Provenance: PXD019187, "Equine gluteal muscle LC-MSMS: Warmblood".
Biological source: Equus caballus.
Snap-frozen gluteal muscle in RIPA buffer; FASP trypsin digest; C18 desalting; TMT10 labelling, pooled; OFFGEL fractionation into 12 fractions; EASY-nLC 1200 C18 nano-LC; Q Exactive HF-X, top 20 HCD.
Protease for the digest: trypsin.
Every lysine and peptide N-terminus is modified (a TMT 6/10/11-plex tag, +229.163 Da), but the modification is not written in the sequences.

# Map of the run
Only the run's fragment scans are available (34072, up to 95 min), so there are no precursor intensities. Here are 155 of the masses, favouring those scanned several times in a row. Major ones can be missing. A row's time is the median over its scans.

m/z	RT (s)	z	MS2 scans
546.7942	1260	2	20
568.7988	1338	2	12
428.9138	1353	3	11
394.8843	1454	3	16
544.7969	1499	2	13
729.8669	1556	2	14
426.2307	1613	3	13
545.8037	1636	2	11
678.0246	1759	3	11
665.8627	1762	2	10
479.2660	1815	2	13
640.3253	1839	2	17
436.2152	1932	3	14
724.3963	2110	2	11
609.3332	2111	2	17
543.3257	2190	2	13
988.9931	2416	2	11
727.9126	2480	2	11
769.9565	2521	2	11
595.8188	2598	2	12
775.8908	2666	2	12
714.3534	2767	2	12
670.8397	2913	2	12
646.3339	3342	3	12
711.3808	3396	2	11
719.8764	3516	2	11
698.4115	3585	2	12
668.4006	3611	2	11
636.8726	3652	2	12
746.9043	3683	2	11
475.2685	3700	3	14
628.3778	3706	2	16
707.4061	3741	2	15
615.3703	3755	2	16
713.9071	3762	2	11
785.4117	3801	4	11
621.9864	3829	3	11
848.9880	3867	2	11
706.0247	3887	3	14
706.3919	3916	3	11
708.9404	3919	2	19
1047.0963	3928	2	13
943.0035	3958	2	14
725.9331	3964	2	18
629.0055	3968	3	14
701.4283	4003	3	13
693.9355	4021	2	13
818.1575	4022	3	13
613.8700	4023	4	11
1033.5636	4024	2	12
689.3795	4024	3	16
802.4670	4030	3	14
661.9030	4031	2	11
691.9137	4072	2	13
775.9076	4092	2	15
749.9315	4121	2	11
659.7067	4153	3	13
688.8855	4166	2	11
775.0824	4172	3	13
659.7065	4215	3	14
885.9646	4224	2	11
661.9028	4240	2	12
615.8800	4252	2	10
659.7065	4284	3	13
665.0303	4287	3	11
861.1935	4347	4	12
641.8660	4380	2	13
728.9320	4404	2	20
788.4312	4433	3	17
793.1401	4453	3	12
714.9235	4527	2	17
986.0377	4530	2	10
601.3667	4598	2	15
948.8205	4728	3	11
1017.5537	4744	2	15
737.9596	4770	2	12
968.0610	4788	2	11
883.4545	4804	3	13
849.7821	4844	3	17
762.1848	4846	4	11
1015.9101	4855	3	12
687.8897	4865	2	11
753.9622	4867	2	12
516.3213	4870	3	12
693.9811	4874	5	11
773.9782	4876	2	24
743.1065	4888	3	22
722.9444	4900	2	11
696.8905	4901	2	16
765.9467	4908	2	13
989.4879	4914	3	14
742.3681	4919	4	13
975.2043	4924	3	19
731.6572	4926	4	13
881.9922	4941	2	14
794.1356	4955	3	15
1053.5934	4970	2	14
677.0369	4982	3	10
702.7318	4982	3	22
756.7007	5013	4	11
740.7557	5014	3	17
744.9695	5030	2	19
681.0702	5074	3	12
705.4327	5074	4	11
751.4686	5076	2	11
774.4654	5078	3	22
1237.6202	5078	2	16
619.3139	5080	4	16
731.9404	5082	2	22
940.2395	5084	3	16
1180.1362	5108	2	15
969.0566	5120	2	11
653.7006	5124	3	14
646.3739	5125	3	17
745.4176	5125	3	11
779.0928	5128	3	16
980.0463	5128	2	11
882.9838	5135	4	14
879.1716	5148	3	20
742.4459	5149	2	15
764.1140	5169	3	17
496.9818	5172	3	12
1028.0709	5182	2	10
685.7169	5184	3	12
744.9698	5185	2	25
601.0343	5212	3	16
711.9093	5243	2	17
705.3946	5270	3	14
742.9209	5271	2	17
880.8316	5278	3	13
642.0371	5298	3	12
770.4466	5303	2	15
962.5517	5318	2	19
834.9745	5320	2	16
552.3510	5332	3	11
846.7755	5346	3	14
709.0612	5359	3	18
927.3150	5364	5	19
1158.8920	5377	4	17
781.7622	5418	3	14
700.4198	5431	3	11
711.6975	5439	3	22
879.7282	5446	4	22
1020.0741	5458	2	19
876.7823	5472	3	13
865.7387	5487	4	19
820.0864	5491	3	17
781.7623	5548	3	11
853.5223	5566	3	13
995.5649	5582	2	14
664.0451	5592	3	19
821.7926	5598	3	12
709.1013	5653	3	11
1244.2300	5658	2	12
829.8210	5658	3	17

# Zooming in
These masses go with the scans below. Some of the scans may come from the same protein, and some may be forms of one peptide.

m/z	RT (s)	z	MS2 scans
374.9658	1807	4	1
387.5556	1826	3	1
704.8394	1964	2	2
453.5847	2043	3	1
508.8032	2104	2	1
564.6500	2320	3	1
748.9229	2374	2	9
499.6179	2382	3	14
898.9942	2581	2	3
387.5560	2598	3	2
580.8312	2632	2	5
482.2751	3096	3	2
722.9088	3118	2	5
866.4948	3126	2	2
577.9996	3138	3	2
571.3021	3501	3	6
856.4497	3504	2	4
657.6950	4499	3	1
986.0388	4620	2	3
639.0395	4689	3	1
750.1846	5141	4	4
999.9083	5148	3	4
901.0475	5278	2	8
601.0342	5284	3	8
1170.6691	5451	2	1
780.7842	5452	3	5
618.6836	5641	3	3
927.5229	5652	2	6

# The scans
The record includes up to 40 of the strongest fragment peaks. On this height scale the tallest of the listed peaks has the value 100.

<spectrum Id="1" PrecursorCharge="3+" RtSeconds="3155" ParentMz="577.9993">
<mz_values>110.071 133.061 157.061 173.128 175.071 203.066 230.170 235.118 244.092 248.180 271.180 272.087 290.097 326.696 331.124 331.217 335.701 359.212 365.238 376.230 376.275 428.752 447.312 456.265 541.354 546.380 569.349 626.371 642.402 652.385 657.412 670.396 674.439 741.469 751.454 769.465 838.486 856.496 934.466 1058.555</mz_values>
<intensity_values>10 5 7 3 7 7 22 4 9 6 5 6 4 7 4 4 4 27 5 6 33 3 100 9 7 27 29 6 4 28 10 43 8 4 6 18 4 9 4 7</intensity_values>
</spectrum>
Hits:
1. EPITVSSDQVAK (prob. 99%)
From: Carbonic anhydrase 3 (CA3, P07450)
Ion assignments: int(SS-H2O) (157.061), int(SS) (175.071), int(SD) (203.066), whole tag (230.170), int(DQ) (244.092), int(SSD-H2O) (272.087), int(SSD) (290.097), int(SDQ) (331.124), a1 (331.217), b1 (359.212), y1 (376.275), y2 (447.312), b2 (456.265), a3 (541.354), y3 (546.380), b3 (569.349), a4 (642.402), b4-H2O (652.385), y4-NH3 (657.412), b4 (670.396), y4 (674.439), a5 (741.469), b5-H2O (751.454), b5 (769.465), b6-H2O (838.486), b6 (856.496), b8 (1058.555)

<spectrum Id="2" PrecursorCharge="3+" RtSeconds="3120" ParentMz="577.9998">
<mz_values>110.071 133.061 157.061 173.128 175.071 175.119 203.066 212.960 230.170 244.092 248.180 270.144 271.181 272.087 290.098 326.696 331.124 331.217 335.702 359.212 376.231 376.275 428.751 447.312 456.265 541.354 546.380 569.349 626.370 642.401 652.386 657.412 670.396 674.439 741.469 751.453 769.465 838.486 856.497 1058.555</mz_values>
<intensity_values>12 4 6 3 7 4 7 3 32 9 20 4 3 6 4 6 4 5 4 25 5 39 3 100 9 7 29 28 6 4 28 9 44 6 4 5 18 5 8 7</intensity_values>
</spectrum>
The same precursor as scan 1. The peaks in common include that scan's b4, b5, b6, b8, y1, y2, y3 and y4.
Hits:
1. EPITVSSDQVAK (prob. 99%)
From: Carbonic anhydrase 3 (CA3, P07450)
Ion assignments: int(SS-H2O) (157.061), int(SS) (175.071), int(SD) (203.066), whole tag (230.170), int(DQ) (244.092), int(SSD-H2O) (272.087), int(SSD) (290.098), int(SDQ) (331.124), a1 (331.217), b1 (359.212), y1 (376.275), y2 (447.312), b2 (456.265), a3 (541.354), y3 (546.380), b3 (569.349), a4 (642.401), b4-H2O (652.386), y4-NH3 (657.412), b4 (670.396), y4 (674.439), a5 (741.469), b5-H2O (751.453), b5 (769.465), b6-H2O (838.486), b6 (856.497), b8 (1058.555)

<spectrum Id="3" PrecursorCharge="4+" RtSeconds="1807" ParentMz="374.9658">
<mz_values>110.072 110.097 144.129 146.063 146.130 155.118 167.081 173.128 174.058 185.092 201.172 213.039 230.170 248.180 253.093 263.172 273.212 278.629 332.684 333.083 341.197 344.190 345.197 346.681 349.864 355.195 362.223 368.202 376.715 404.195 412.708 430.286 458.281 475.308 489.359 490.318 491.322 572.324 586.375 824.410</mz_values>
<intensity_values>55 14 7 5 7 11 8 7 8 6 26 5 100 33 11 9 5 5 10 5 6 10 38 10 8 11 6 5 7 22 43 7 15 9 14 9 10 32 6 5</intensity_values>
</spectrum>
Hits:
1. DINHDPSLK (prob. 99%)
From: Carbonic anhydrase 3 (CA3, P07450)
Ion assignments: imm. H (110.072), int(PS-H2O) (167.081), int(PS) (185.092), whole tag (230.170), int(HD) (253.093), b1 (345.197), b4-NH3++ (346.681), b4++ (355.195), b5-NH3++ (404.195), b5++ (412.708), a2 (430.286), b2 (458.281), y2 (489.359), b3 (572.324), b5 (824.410)

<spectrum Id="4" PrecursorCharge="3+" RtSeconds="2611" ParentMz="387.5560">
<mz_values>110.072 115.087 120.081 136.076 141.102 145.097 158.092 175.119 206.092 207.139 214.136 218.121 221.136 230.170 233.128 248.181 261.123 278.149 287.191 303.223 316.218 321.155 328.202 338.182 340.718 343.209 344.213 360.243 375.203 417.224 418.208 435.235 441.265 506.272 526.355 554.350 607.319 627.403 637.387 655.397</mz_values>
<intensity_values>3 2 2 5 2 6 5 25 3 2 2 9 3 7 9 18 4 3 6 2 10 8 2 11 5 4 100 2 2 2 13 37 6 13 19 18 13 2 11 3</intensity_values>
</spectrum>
Hits:
1. GGPLTAPYR (prob. 99%)
From: Carbonic anhydrase 3 (CA3, P07450)
Ion assignments: imm. Y (136.076), y1-NH3 (158.092), y1 (175.119), y3++ (218.121), whole tag (230.170), int(PY-CO) (233.128), int(PY) (261.123), b1 (287.191), a2 (316.218), y2-NH3 (321.155), y2 (338.182), b2 (344.213), y3-H2O (417.224), y3-NH3 (418.208), y3 (435.235), b3 (441.265), y4 (506.272), a4 (526.355), b4 (554.350), y5 (607.319), a5 (627.403), b5-H2O (637.387), b5 (655.397)

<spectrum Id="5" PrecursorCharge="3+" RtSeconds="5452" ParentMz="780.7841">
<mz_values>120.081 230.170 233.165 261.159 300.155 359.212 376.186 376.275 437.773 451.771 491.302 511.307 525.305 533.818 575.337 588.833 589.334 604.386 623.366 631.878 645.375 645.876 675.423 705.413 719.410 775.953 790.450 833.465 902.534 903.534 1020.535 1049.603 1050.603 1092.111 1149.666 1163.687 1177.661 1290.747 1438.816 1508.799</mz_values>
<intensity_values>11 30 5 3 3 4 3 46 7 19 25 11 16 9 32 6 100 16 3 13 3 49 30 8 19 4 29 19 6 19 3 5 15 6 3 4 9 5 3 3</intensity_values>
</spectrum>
Hits:
1. EKGEFQLFLDALDK (prob. 99%)
From: Carbonic anhydrase 3 (CA3, P07450)
Ion assignments: imm. F (120.081), whole tag (230.170), int(LF-CO) (233.165), int(LF) (261.159), int(LDA) (300.155), b1 (359.212), int(FLD) (376.186), y1 (376.275), b4++ (451.771), y2 (491.302), b5++ (525.305), b6++ (589.334), y3 (604.386), b7++ (645.876), y4 (675.423), b8++ (719.410), b9++ (775.953), y5 (790.450), b10++ (833.465), b4 (902.534), y6 (903.534), b5 (1049.603), y7 (1050.603), a6 (1149.666), y8 (1163.687), b6 (1177.661), b7 (1290.747), y10 (1438.816)

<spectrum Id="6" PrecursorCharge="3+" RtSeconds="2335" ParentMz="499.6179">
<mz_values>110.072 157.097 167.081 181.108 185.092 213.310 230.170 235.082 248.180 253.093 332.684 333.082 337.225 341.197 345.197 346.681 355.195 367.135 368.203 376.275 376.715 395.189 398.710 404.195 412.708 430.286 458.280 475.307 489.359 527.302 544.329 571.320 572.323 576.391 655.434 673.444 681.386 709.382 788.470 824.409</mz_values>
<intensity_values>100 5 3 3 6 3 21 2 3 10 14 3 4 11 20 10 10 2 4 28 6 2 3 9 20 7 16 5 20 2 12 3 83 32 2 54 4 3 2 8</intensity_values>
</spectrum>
The same neutral mass as scan 3, at another charge, but 9 min later. The peaks in common include that scan's b1, b2, b3, b4++, b5, b5++ and y2.
Hits:
1. DINHDPSLK (prob. 99%)
From: Carbonic anhydrase 3 (CA3, P07450)
Ion assignments: imm. H (110.072), int(PS-CO) (157.097), int(PS-H2O) (167.081), int(PS) (185.092), whole tag (230.170), int(HD) (253.093), y4++ (337.225), b1 (345.197), b4-NH3++ (346.681), b4++ (355.195), int(NHD) (367.135), y1 (376.275), b5-NH3++ (404.195), b5++ (412.708), a2 (430.286), b2 (458.280), y2 (489.359), a3 (544.329), b3 (572.323), y3 (576.391), y4-H2O (655.434), y4 (673.444), a4 (681.386), b4 (709.382), y5 (788.470), b5 (824.409)

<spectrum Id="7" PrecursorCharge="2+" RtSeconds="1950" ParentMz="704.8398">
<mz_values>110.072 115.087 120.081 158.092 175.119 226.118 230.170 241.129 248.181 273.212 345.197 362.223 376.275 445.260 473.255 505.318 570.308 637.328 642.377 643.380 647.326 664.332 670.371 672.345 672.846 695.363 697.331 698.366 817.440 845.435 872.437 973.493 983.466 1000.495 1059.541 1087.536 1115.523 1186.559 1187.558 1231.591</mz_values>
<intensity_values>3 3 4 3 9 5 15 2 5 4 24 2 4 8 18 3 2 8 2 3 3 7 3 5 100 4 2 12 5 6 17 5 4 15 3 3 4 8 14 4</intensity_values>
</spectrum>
Hits:
1. DQPQFQNM[Oxidation]R (prob. 99%)
From: UV excision repair protein RAD23 (RAD23A, F6RYA7)
Ion assignments: imm. F (120.081), y1-NH3 (158.092), y1 (175.119), whole tag (230.170), b1 (345.197), a2 (445.260), b2 (473.255), b3 (570.308), y5-CH4SO (647.326), a4 (670.371), p-CH4SO++ (672.846), b4 (698.366), a5 (817.440), b5 (845.435), y7-CH4SO (872.437), b6 (973.493), y8-CH4SO (1000.495), a7 (1059.541), b7 (1087.536)

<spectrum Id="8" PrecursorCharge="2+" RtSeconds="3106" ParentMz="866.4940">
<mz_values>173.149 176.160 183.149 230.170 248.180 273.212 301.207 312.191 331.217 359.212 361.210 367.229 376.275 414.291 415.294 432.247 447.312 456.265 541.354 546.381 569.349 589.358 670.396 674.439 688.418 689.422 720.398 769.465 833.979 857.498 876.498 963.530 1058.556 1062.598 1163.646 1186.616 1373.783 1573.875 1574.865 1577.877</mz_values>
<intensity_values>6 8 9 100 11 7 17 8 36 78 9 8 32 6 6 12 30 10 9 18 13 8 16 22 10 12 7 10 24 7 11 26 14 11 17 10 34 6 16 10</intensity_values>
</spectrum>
Same neutral mass as scan 1, in a different charge state. Shared peaks include that scan's b3, b4, b5, b8, y1, y2, y3 and y4.
Hits:
1. EPITVSSDQVAK (prob. 99%)
From: Carbonic anhydrase 3 (CA3, P07450)
Ion assignments: whole tag (230.170), int(PIT) (312.191), a1 (331.217), b1 (359.212), y1 (376.275), y2 (447.312), b2 (456.265), a3 (541.354), y3 (546.381), b3 (569.349), b4 (670.396), y4 (674.439), b5 (769.465), p-H2O++ (857.498), y6 (876.498), y7 (963.530), b8 (1058.556), y8 (1062.598), y9 (1163.646), b9 (1186.616), y11 (1373.783)

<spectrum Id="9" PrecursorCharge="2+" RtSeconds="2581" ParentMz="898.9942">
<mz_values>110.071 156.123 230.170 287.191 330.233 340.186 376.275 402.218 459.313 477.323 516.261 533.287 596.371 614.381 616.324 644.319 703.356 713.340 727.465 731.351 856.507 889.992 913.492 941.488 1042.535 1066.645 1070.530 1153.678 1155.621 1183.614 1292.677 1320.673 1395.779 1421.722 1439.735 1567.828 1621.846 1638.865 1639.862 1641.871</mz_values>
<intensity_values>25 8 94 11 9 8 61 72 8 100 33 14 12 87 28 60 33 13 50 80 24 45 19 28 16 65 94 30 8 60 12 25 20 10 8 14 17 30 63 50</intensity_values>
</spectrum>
Hits:
1. GDNQSPIELHTK (prob. 99%)
From: Carbonic anhydrase 3 (CA3, P07450)
Ion assignments: imm. H (110.071), whole tag (230.170), b1 (287.191), int(PIE) (340.186), y1 (376.275), b2 (402.218), y2-H2O (459.313), y2 (477.323), b3 (516.261), y3-H2O (596.371), y3 (614.381), a4 (616.324), b4 (644.319), a5 (703.356), b5-H2O (713.340), y4 (727.465), b5 (731.351), y5 (856.507), p-H2O++ (889.992), a7 (913.492), b7 (941.488), a8 (1042.535), y7 (1066.645), b8 (1070.530), y8 (1153.678), a9 (1155.621), b9 (1183.614), a10 (1292.677), b10 (1320.673), y10 (1395.779), b11 (1421.722)

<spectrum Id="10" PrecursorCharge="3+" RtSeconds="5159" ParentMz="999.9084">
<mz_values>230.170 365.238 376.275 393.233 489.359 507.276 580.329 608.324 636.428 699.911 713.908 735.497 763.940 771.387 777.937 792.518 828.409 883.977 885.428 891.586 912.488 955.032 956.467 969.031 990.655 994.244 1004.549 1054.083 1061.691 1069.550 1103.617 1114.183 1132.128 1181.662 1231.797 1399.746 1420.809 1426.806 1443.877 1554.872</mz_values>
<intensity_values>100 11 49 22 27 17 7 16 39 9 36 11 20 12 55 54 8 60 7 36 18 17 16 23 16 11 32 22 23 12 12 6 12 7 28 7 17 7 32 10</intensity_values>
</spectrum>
Hits:
1. YNTYGGALKQPDGIAVVGVFLK (prob. 99%)
From: Carbonic anhydrase 3 (CA3, P07450)
Ion assignments: whole tag (230.170), a1 (365.238), y1 (376.275), b1 (393.233), y2 (489.359), b2 (507.276), a3 (580.329), b3 (608.324), y3 (636.428), b9++ (713.908), y4 (735.497), b4 (771.387), b10++ (777.937), y5 (792.518), b5 (828.409), b12++ (883.977), b6 (885.428), y6 (891.586), b13++ (912.488), b7 (956.467), b14++ (969.031), y7 (990.655), p-NH3+++ (994.244), b15++ (1004.549), b16++ (1054.083), y8 (1061.691), b8 (1069.550), b17++ (1103.617), y18++ (1114.183), b18++ (1132.128), b19++ (1181.662), y10 (1231.797), b9 (1426.806), y12 (1443.877), b10 (1554.872)

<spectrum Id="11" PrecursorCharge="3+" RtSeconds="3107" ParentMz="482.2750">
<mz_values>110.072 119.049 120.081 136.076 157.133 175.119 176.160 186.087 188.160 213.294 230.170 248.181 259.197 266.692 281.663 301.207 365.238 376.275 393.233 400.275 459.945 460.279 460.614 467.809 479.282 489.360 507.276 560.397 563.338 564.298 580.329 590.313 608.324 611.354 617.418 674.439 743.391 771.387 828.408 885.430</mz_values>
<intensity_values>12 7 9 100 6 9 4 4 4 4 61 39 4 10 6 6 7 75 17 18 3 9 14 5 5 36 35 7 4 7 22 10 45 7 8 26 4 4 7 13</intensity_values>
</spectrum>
Against scan 10, the neutral mass is about 1552.90 Da lighter. Shared peaks include scan 10's b1, b2, b3, b4, b5, b6, y1 and y2.
Hits:
1. YNTYGGALK (prob. 99%)
From: Carbonic anhydrase 3 (CA3, P07450)
Ion assignments: imm. Y (136.076), int(GGA) (186.087), whole tag (230.170), a1 (365.238), y1 (376.275), b1 (393.233), a2 (479.282), y2 (489.360), b2 (507.276), y3 (560.397), a3 (580.329), b3-H2O (590.313), b3 (608.324), y4 (617.418), y5 (674.439), a4 (743.391), b4 (771.387), b5 (828.408), b6 (885.430)

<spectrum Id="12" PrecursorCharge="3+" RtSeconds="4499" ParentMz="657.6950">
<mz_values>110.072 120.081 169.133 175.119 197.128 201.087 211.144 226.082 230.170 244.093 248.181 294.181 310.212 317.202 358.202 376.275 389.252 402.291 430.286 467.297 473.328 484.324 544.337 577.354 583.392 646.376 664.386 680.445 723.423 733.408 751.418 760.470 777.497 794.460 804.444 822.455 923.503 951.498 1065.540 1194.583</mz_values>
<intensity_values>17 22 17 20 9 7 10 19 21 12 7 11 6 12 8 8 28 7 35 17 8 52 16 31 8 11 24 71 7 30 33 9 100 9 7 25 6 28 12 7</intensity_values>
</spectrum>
Hits:
1. SLFSSAENEPPVPLVR (prob. 99%)
From: Carbonic anhydrase 3 (CA3, P07450)
Ion assignments: imm. F (120.081), int(PV-CO) (169.133), y1 (175.119), int(PV) (197.128), int(AE) (201.087), int(PL) (211.144), int(EN-H2O) (226.082), whole tag (230.170), int(EN) (244.093), int(PPV) (294.181), int(VPL) (310.212), b1 (317.202), y7++ (389.252), a2 (402.291), b2 (430.286), y4-NH3 (467.297), y4 (484.324), b3 (577.354), y5 (583.392), b4-H2O (646.376), b4 (664.386), y6 (680.445), a5 (723.423), b5-H2O (733.408), b5 (751.418), y7-NH3 (760.470), y7 (777.497), a6 (794.460), b6-H2O (804.444), b6 (822.455), a7 (923.503), b7 (951.498), b8 (1065.540), b9 (1194.583)

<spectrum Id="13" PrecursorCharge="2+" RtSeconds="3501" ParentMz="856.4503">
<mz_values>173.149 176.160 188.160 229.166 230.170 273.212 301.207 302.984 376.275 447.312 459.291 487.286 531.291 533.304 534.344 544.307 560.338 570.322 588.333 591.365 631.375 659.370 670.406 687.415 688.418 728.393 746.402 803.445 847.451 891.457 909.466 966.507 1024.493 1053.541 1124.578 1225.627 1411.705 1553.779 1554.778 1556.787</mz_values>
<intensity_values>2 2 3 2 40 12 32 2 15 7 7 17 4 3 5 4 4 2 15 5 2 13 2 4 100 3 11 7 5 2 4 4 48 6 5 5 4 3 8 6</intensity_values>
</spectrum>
Hits:
1. AWTASYDPGSAK (prob. 99%)
From: Carbonic anhydrase 3 (CA3, P07450)
Ion assignments: whole tag (230.170), a1 (273.212), b1 (301.207), y1 (376.275), y2 (447.312), a2 (459.291), b2 (487.286), y3 (534.344), a3 (560.338), b3-H2O (570.322), b3 (588.333), y4 (591.365), a4 (631.375), b4 (659.370), y5-H2O (670.406), y5 (688.418), b5-H2O (728.393), b5 (746.402), y6 (803.445), p-H2O++ (847.451), b6-H2O (891.457), b6 (909.466), y7 (966.507), b7 (1024.493), y8 (1053.541), y9 (1124.578), y10 (1225.627), y11 (1411.705)

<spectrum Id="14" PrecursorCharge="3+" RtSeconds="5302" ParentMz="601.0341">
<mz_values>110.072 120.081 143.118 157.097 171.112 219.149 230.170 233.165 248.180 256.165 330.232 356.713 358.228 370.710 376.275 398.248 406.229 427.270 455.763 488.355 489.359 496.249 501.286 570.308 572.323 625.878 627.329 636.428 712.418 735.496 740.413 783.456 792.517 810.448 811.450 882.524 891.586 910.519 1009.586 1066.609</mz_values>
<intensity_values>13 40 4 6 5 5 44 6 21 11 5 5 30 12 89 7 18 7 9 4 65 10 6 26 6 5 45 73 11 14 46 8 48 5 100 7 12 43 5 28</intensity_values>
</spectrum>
Hits:
1. QPDGIAVVGVFLK (prob. 50%)
2. QPDGLAVVGVFLK (prob. 50%)
The sequence fits with Ile and with Leu.
From: Carbonic anhydrase 3 (CA3, P07450)
Ion assignments for the leading candidate: imm. F (120.081), int(GI-CO) (143.118), int(VG) (157.097), int(GI) (171.112), whole tag (230.170), int(VVG) (256.165), a1 (330.232), b1 (358.228), y1 (376.275), y2 (489.359), b3 (570.308), b4 (627.329), y3 (636.428), a5 (712.418), y4 (735.496), b5 (740.413), a6 (783.456), y5 (792.517), b6 (811.450), a7 (882.524), y6 (891.586), b7 (910.519), b8 (1009.586), b9 (1066.609)

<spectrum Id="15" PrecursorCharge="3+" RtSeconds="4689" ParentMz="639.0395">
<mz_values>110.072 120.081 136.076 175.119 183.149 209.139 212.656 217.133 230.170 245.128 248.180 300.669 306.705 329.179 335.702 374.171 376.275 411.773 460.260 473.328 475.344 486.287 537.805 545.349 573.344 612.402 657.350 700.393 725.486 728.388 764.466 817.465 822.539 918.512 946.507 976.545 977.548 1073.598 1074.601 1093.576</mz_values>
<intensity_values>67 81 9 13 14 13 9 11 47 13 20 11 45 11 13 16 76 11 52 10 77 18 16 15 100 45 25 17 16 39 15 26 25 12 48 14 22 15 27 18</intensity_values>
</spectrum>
Hits:
1. TEIPFEFPLHVK (prob. 99%)
From: Vacuolar protein sorting-associated protein 26C (VPS26C, F7CJJ6)
Ion assignments: imm. H (110.072), imm. F (120.081), int(PF-CO) (217.133), whole tag (230.170), int(PF) (245.128), y3++ (306.705), int(PFE) (374.171), y1 (376.275), y5++ (411.773), b2 (460.260), y2 (475.344), a3 (545.349), b3 (573.344), y3 (612.402), y4 (725.486), b5 (817.465), y5 (822.539), a6 (918.512), b6 (946.507), b7 (1093.576)
Likely interfering peptide: AANNGALPPDLSYIIR (3+), giving y1 (175.119), b3 (486.287), b5 (657.350), b6 (728.388), y6 (764.466), y8 (976.545), y9 (1073.598)

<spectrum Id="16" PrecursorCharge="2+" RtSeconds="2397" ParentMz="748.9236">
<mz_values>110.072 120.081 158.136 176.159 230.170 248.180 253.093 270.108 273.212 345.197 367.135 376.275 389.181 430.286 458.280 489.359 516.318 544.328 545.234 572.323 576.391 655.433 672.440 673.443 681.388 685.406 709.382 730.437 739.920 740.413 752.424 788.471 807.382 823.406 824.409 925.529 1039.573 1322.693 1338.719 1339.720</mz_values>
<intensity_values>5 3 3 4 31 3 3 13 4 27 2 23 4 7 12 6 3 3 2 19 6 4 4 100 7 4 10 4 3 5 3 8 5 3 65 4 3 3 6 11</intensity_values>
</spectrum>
The same neutral mass as scan 6, in a different charge state. Recurring here: scan 6's b3, b4, b5, y1, y2, y3, y4 and y5.
Hits:
1. DINHDPSLK (prob. 99%)
From: Carbonic anhydrase 3 (CA3, P07450)
Ion assignments: imm. H (110.072), whole tag (230.170), int(HD) (253.093), b1 (345.197), int(NHD) (367.135), y1 (376.275), a2 (430.286), b2 (458.280), y2 (489.359), a3 (544.328), b3 (572.323), y3 (576.391), y4-H2O (655.433), y4 (673.443), a4 (681.388), b4 (709.382), p-H2O++ (739.920), p-NH3++ (740.413), y5 (788.471), b5-NH3 (807.382), b5 (824.409), y6 (925.529), y7 (1039.573)

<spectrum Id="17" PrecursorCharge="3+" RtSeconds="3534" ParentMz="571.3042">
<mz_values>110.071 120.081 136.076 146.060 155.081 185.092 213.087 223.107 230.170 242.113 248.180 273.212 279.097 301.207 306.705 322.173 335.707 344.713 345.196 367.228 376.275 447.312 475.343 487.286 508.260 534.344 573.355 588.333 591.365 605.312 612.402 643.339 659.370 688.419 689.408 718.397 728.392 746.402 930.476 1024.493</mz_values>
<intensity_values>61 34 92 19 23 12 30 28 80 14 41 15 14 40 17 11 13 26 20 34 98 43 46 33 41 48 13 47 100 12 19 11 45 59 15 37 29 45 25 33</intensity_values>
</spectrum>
The same neutral mass as scan 13, at another charge. The peaks in common include that scan's b4, b5, b7, y1, y2, y3, y4 and y5.
Hits:
1. AWTASYDPGSAK (prob. 99%)
From: Carbonic anhydrase 3 (CA3, P07450)
Ion assignments: imm. Y (136.076), int(PG) (155.081), int(DP-CO) (185.092), int(DP) (213.087), whole tag (230.170), int(PGS) (242.113), a1 (273.212), int(YD) (279.097), b1 (301.207), y5-H2O++ (335.707), y5++ (344.713), y1 (376.275), y2 (447.312), b2 (487.286), y3 (534.344), y4-H2O (573.355), b3 (588.333), y4 (591.365), b4 (659.370), y5 (688.419), b5-H2O (728.392), b5 (746.402), b7 (1024.493)
Likely interfering peptide: DYPLPDVAHVK (3+), giving y2 (475.343), b2 (508.260), b3 (605.312), y3 (612.402), b4 (718.397), b6 (930.476)

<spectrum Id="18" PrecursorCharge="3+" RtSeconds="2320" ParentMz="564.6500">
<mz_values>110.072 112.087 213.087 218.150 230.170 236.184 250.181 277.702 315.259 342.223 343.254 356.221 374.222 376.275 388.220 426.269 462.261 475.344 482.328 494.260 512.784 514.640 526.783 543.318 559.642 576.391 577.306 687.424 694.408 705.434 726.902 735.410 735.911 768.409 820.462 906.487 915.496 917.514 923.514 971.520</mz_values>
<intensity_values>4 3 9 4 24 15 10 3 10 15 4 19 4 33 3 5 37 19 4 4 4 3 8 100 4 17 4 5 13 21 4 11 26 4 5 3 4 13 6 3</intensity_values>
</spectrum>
Hits:
1. IRM[Oxidation]EPDETVK (prob. 99%)
From: UV excision repair protein RAD23 (RAD23A, F6RYA7)
Ion assignments: imm. R-NH3 (112.087), whole tag (230.170), b2++ (250.181), a1 (315.259), b1 (343.254), y1 (376.275), b4++ (388.220), y2 (475.344), b2-NH3 (482.328), b6++ (494.260), p-CH4SO+++ (543.318), y3 (576.391), y4-H2O (687.424), y4 (705.434), y5 (820.462), y6 (917.514), b6-CH4SO (923.514)

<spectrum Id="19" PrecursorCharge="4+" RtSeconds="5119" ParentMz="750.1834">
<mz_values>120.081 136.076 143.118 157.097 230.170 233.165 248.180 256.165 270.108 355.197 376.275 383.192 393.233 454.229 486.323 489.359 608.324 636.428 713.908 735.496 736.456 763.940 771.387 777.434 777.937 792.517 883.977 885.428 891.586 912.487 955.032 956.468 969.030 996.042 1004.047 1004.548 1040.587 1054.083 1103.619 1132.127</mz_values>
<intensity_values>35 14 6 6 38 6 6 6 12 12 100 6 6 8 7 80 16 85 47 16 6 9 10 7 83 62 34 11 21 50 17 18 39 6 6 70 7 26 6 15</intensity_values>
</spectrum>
Same neutral mass as scan 10, at another charge. Shared peaks include scan 10's b17++, b18++, y1, y2, y3, y4, y5 and y6.
Hits:
1. YNTYGGALKQPDGIAVVGVFLK (prob. 99%)
From: Carbonic anhydrase 3 (CA3, P07450)
Ion assignments: imm. F (120.081), imm. Y (136.076), int(VG) (157.097), whole tag (230.170), int(VVG) (256.165), int(PDG) (270.108), y1 (376.275), int(PDGI) (383.192), b1 (393.233), int(PDGIA) (454.229), int(KQ) (486.323), y2 (489.359), b3 (608.324), y3 (636.428), b9++ (713.908), y4 (735.496), b4 (771.387), b10++ (777.937), y5 (792.517), b12++ (883.977), b6 (885.428), y6 (891.586), b13++ (912.487), b7 (956.468), b14++ (969.030), b15-NH3++ (996.042), b15++ (1004.548), b16++ (1054.083), b17++ (1103.619), b18++ (1132.127)

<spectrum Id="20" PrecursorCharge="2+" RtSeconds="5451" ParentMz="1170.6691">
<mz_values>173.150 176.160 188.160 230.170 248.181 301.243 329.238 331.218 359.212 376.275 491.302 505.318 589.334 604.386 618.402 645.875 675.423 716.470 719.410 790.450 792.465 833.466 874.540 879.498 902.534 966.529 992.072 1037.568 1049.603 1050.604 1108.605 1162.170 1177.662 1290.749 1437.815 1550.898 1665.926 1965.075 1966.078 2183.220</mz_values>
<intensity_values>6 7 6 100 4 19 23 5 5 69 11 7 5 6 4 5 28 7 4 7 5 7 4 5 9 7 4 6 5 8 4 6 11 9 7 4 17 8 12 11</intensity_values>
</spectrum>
Same neutral mass as scan 5, in a different charge state and at about the same time. The peaks in common include scan 5's b8++, b10++, y1, y2, y3, y4, y5 and y7.
Hits:
1. EKGEFQLFLDALDK (prob. 99%)
From: Carbonic anhydrase 3 (CA3, P07450)
Ion assignments: whole tag (230.170), a1 (331.218), b1 (359.212), y1 (376.275), y2 (491.302), y3 (604.386), b7++ (645.875), y4 (675.423), b2 (716.470), b8++ (719.410), y5 (790.450), b10++ (833.466), a4 (874.540), b4 (902.534), b5 (1049.603), y7 (1050.604), p-NH3++ (1162.170), b6 (1177.662), b7 (1290.749), b8 (1437.815), b9 (1550.898), b10 (1665.926), b13 (1965.075), b13 M+1 (1966.078)

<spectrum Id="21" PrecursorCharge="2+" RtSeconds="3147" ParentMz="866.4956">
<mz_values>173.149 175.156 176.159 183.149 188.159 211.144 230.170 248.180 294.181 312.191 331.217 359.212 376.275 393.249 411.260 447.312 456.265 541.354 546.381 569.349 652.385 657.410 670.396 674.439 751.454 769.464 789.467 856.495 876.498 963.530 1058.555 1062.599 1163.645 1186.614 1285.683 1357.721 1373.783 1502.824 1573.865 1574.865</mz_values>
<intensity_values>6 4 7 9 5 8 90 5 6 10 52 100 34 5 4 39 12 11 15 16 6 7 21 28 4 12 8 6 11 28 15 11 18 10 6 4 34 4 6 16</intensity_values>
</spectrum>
The same neutral mass as scan 1, in a different charge state and at about the same time. The peaks in common include scan 1's b4, b5, b6, b8, y1, y2, y3 and y4.
Hits:
1. EPITVSSDQVAK (prob. 99%)
From: Carbonic anhydrase 3 (CA3, P07450)
Ion assignments: int(PI-CO) (183.149), int(PI) (211.144), whole tag (230.170), int(PIT-H2O) (294.181), int(PIT) (312.191), a1 (331.217), b1 (359.212), y1 (376.275), int(PITV) (411.260), y2 (447.312), b2 (456.265), a3 (541.354), y3 (546.381), b3 (569.349), b4-H2O (652.385), y4-NH3 (657.410), b4 (670.396), y4 (674.439), b5-H2O (751.454), b5 (769.464), y5 (789.467), b6 (856.495), y6 (876.498), y7 (963.530), b8 (1058.555), y8 (1062.599), y9 (1163.645), b9 (1186.614), b10 (1285.683), y11 (1373.783)

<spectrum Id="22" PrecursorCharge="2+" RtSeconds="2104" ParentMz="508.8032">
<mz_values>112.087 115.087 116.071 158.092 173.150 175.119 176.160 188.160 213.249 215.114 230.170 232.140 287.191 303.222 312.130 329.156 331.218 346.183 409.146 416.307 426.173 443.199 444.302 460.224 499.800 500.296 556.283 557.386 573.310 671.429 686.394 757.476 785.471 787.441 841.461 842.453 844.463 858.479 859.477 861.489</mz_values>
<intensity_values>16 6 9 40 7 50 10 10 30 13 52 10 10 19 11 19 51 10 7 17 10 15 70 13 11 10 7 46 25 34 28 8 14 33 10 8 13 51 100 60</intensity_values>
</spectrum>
Hits:
1. TILNNGR (prob. 99%)
From: Carbonic anhydrase 3 (CA3, P07450)
Ion assignments: imm. R-NH3 (112.087), y1-NH3 (158.092), y1 (175.119), y2-NH3 (215.114), whole tag (230.170), y2 (232.140), a1 (303.222), y3-NH3 (329.156), b1 (331.218), y3 (346.183), a2 (416.307), y4-NH3 (443.199), b2 (444.302), y4 (460.224), p-H2O++ (499.800), p-NH3++ (500.296), y5-NH3 (556.283), b3 (557.386), y5 (573.310), b4 (671.429), y6 (686.394), a5 (757.476), b5 (785.471)

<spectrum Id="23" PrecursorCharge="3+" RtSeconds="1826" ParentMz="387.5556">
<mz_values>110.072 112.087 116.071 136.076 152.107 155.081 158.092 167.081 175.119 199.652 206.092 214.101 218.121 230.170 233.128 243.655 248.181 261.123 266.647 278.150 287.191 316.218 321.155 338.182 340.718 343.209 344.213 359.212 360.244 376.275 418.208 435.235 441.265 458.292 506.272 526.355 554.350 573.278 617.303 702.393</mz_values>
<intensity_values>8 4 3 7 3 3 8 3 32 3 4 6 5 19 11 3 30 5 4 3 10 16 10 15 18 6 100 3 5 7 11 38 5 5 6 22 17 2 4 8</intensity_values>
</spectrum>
Same precursor as scan 4, but 13 min earlier. The peaks in common include that scan's b2, b3, b4, y1, y2, y3, y3++ and y4.
Hits:
1. GGPLTAPYR (prob. 99%)
From: Carbonic anhydrase 3 (CA3, P07450)
Ion assignments: imm. R-NH3 (112.087), imm. Y (136.076), int(GP) (155.081), y1-NH3 (158.092), y1 (175.119), y3++ (218.121), whole tag (230.170), int(PY-CO) (233.128), int(PY) (261.123), b1 (287.191), a2 (316.218), y2-NH3 (321.155), y2 (338.182), b2 (344.213), y3-NH3 (418.208), y3 (435.235), b3 (441.265), y4 (506.272), a4 (526.355), b4 (554.350), y6-H2O (702.393)

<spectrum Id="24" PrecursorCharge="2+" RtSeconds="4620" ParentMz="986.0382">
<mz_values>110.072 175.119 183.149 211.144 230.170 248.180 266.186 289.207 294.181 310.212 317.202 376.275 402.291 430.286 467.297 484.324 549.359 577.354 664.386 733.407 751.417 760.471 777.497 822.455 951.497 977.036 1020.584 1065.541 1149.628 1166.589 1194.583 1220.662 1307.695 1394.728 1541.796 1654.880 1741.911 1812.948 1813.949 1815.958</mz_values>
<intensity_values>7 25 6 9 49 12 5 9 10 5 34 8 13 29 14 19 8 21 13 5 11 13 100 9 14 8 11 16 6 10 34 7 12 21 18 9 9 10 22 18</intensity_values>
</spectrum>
The same neutral mass as scan 12, in a different charge state, but 2 min later. The peaks in common include scan 12's b5, b6, b7, b8, b9, y1, y4 and y7.
Hits:
1. SLFSSAENEPPVPLVR (prob. 99%)
From: Carbonic anhydrase 3 (CA3, P07450)
Ion assignments: y1 (175.119), int(PL-CO) (183.149), int(PL) (211.144), whole tag (230.170), a1 (289.207), int(PPV) (294.181), int(VPL) (310.212), b1 (317.202), a2 (402.291), b2 (430.286), y4-NH3 (467.297), y4 (484.324), a3 (549.359), b3 (577.354), b4 (664.386), b5-H2O (733.407), b5 (751.417), y7-NH3 (760.471), y7 (777.497), b6 (822.455), b7 (951.497), p-H2O++ (977.036), y9 (1020.584), b8 (1065.541), y10 (1149.628), a9 (1166.589), b9 (1194.583), y11 (1220.662), y12 (1307.695), y13 (1394.728), y14 (1541.796), y15 (1654.880)

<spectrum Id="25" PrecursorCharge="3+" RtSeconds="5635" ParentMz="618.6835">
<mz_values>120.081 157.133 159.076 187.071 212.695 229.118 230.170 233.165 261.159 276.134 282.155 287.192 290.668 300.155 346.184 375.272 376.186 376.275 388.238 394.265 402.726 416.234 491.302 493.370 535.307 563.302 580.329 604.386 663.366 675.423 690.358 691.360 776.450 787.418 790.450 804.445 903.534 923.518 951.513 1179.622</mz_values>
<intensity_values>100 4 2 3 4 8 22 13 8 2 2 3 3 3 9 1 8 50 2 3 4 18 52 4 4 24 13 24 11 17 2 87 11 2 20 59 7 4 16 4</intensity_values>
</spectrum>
Against scan 20, this peptide measures about 486.29 Da lighter. Shared peaks include scan 20's y1, y2, y3, y4 and y5. Moved by the same mass: scan 20's b4 to 416.234 (b2 here), b5 to 563.302 (b3 here), b6 to 691.360 (b4 here), b7 to 804.445 (b5 here), b8 to 951.513 (b6 here).
Hits:
1. GEFQLFLDALDK (prob. 99%)
From: Carbonic anhydrase 3 (CA3, P07450)
Ion assignments: imm. F (120.081), int(DA-CO) (159.076), int(DA) (187.071), int(LD) (229.118), whole tag (230.170), int(LF-CO) (233.165), int(LF) (261.159), int(FQ) (276.134), b1 (287.192), int(LDA) (300.155), int(FLD) (376.186), y1 (376.275), a2 (388.238), b2 (416.234), y2 (491.302), a3 (535.307), b3 (563.302), y3 (604.386), a4 (663.366), y4 (675.423), b4 (691.360), a5 (776.450), b5-NH3 (787.418), y5 (790.450), b5 (804.445), y6 (903.534), a6 (923.518), b6 (951.513), b8 (1179.622)

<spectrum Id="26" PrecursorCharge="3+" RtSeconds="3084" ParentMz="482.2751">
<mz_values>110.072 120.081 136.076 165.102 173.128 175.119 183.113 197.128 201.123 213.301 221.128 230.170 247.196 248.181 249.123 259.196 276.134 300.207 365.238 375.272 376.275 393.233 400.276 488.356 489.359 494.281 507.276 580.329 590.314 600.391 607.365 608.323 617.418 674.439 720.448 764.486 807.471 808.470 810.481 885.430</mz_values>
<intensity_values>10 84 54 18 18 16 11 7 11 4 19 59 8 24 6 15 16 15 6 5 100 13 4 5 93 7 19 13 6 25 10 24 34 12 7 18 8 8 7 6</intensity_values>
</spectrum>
The same precursor as scan 11 and at about the same time. Recurring here: scan 11's b1, b2, b3, b6, y1, y2, y4 and y5.
Hits:
1. YNTYGGALK (prob. 99%)
From: Carbonic anhydrase 3 (CA3, P07450)
Ion assignments: imm. Y (136.076), whole tag (230.170), a1 (365.238), y1 (376.275), b1 (393.233), y2 (489.359), b2 (507.276), a3 (580.329), b3-H2O (590.314), y4-NH3 (600.391), b3 (608.323), y4 (617.418), y5 (674.439), b6 (885.430)

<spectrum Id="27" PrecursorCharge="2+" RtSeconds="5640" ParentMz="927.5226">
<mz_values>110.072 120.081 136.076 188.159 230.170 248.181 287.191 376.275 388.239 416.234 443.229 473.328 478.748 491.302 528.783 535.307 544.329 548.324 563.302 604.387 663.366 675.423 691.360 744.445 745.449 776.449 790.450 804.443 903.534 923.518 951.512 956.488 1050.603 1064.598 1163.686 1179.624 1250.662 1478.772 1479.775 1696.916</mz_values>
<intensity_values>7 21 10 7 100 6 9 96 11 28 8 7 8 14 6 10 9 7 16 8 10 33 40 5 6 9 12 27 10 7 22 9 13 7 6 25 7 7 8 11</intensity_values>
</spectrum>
The same neutral mass as scan 25, in a different charge state and at about the same time. Shared peaks include that scan's b6, b8, y1, y2, y3, y4, y5 and y6.
Hits:
1. GEFQLFLDALDK (prob. 99%)
From: Carbonic anhydrase 3 (CA3, P07450)
Ion assignments: imm. F (120.081), whole tag (230.170), b1 (287.191), y1 (376.275), a2 (388.239), b2 (416.234), y2 (491.302), a3 (535.307), b3 (563.302), y3 (604.387), a4 (663.366), y4 (675.423), b4 (691.360), a5 (776.449), y5 (790.450), b5 (804.443), y6 (903.534), a6 (923.518), b6 (951.512), y7 (1050.603), b7 (1064.598), y8 (1163.686), b8 (1179.624), b9 (1250.662), b11 (1478.772), b11 M+1 (1479.775)

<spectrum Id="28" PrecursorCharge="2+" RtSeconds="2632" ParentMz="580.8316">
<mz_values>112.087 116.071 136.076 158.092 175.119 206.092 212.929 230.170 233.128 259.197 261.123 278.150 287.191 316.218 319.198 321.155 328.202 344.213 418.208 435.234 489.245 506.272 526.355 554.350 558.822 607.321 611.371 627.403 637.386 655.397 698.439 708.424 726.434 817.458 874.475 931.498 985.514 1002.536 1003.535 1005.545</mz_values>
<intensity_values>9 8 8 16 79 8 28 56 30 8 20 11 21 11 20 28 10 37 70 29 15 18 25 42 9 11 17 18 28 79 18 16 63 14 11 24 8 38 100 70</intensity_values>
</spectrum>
Same neutral mass as scan 4, at another charge and at about the same time. Recurring here: scan 4's b1, b2, b4, b5, y1, y3, y4 and y5.
Hits:
1. GGPLTAPYR (prob. 99%)
From: Carbonic anhydrase 3 (CA3, P07450)
Ion assignments: imm. R-NH3 (112.087), imm. Y (136.076), y1-NH3 (158.092), y1 (175.119), whole tag (230.170), int(PY-CO) (233.128), a1 (259.197), int(PY) (261.123), b1 (287.191), a2 (316.218), y2-NH3 (321.155), b2 (344.213), y3-NH3 (418.208), y3 (435.234), y4-NH3 (489.245), y4 (506.272), a4 (526.355), b4 (554.350), y5 (607.321), a5 (627.403), b5-H2O (637.386), b5 (655.397), a6 (698.439), b6-H2O (708.424), b6 (726.434), y7 (817.458), y8 (874.475)

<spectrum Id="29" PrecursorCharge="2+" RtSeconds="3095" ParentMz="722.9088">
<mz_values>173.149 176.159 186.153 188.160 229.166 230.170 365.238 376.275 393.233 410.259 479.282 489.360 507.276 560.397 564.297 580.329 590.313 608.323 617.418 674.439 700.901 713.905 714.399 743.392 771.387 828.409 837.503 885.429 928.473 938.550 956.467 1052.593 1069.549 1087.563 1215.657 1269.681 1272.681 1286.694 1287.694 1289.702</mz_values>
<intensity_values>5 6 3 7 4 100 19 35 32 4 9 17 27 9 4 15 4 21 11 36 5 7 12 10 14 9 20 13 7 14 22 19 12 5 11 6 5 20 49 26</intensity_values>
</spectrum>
Same neutral mass as scan 11, at another charge and at about the same time. Recurring here: that scan's b4, b5, b6, y1, y2, y3, y4 and y5.
Hits:
1. YNTYGGALK (prob. 99%)
From: Carbonic anhydrase 3 (CA3, P07450)
Ion assignments: whole tag (230.170), a1 (365.238), y1 (376.275), b1 (393.233), a2 (479.282), y2 (489.360), b2 (507.276), y3 (560.397), a3 (580.329), b3-H2O (590.313), b3 (608.323), y4 (617.418), y5 (674.439), p-H2O++ (713.905), p-NH3++ (714.399), a4 (743.392), b4 (771.387), b5 (828.409), y6 (837.503), b6 (885.429), a7 (928.473), y7 (938.550), b7 (956.467), y8 (1052.593), b8 (1069.549)

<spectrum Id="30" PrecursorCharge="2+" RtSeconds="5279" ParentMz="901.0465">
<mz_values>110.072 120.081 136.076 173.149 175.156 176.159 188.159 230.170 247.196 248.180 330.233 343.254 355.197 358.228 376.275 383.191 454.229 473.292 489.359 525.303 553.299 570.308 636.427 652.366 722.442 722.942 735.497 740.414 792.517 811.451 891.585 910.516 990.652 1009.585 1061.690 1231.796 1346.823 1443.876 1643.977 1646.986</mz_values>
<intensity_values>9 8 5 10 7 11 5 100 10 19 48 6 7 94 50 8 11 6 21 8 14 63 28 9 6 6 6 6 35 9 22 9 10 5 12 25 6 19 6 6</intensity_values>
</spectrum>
Hits:
1. QPDGIAVVGVFLK (prob. 50%)
2. QPDGLAVVGVFLK (prob. 50%)
The sequence fits with Ile and with Leu.
From: Carbonic anhydrase 3 (CA3, P07450)
Ion assignments for the leading candidate: imm. F (120.081), whole tag (230.170), a1 (330.233), b1 (358.228), y1 (376.275), int(PDGI) (383.191), int(PDGIA) (454.229), y2 (489.359), int(PDGIAV) (553.299), b3 (570.308), y3 (636.427), y12++ (722.442), y12++ M+1 (722.942), y4 (735.497), b5 (740.414), y5 (792.517), b6 (811.451), y6 (891.585), b7 (910.516), y7 (990.652), b8 (1009.585), y8 (1061.690), y10 (1231.796), y11 (1346.823), y12 (1443.876)

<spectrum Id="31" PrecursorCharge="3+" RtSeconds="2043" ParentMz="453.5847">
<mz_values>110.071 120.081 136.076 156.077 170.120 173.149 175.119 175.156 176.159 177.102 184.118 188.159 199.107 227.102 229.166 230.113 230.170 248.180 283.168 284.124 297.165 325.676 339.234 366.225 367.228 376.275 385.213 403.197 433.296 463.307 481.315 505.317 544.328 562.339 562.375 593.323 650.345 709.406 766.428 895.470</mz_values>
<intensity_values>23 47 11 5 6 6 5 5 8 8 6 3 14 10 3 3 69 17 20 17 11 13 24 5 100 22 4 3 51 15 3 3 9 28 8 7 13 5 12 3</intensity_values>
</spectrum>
Hits:
1. HPEGFEGK (prob. 99%)
From: Flavin-containing monooxygenase (FMO1, F6T988)
Ion assignments: imm. H (110.071), imm. F (120.081), b1++ (184.118), int(PE-CO) (199.107), int(PE) (227.102), whole tag (230.170), int(PEG) (284.124), b3++ (297.165), b4++ (325.676), a1 (339.234), b1 (367.228), y1 (376.275), y2 (433.296), y3-H2O (544.328), y3 (562.339), b3 (593.323), b4 (650.345), y4 (709.406), y5 (766.428), y6 (895.470)

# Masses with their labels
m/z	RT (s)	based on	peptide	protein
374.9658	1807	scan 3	DINHDPSLK	CA3
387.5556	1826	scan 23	GGPLTAPYR	CA3
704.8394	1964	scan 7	DQPQFQNM[Oxidation]R	RAD23A
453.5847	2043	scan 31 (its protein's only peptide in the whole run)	HPEGFEGK	FMO1 (rests on one peptide)
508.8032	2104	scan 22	TILNNGR	CA3
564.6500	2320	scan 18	IRM[Oxidation]EPDETVK	RAD23A
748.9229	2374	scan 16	DINHDPSLK	CA3
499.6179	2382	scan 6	DINHDPSLK	CA3
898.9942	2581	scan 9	GDNQSPIELHTK	CA3
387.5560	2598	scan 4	GGPLTAPYR	CA3
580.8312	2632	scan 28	GGPLTAPYR	CA3
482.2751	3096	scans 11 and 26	YNTYGGALK	CA3
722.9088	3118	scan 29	YNTYGGALK	CA3
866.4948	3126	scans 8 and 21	EPITVSSDQVAK	CA3
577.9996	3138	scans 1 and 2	EPITVSSDQVAK	CA3
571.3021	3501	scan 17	AWTASYDPGSAK	CA3
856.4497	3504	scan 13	AWTASYDPGSAK	CA3
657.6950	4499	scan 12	SLFSSAENEPPVPLVR	CA3
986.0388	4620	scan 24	SLFSSAENEPPVPLVR	CA3
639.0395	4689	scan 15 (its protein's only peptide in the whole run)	TEIPFEFPLHVK	VPS26C (rests on one peptide)
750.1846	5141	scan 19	YNTYGGALKQPDGIAVVGVFLK	CA3
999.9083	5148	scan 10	YNTYGGALKQPDGIAVVGVFLK	CA3
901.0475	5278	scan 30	QPDGIAVVGVFLK (I or L uncertain)	CA3
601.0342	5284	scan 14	QPDGIAVVGVFLK (I or L uncertain)	CA3
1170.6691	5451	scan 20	EKGEFQLFLDALDK	CA3
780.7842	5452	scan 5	EKGEFQLFLDALDK	CA3
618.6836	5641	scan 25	GEFQLFLDALDK	CA3
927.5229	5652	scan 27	GEFQLFLDALDK	CA3

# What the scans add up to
- Scans 1, 2, 3, 4, 5, 6, 8, 9, 10, 11, 12, 13, 14, 16, 17, 19, 20, 21, 22, 23, 24, 25, 26, 27, 28, 29 and 30: 12 peptides of Carbonic anhydrase 3 (CA3, P07450). These scans cover residues 25-64, 81-89, 127-148, 152-165, 213-224 and 227-242 of its 260 residues.
- Scans 7 and 18: 2 peptides of UV excision repair protein RAD23 (RAD23A, F6RYA7). These scans cover residues 17-26 and 243-251 of its 369 residues.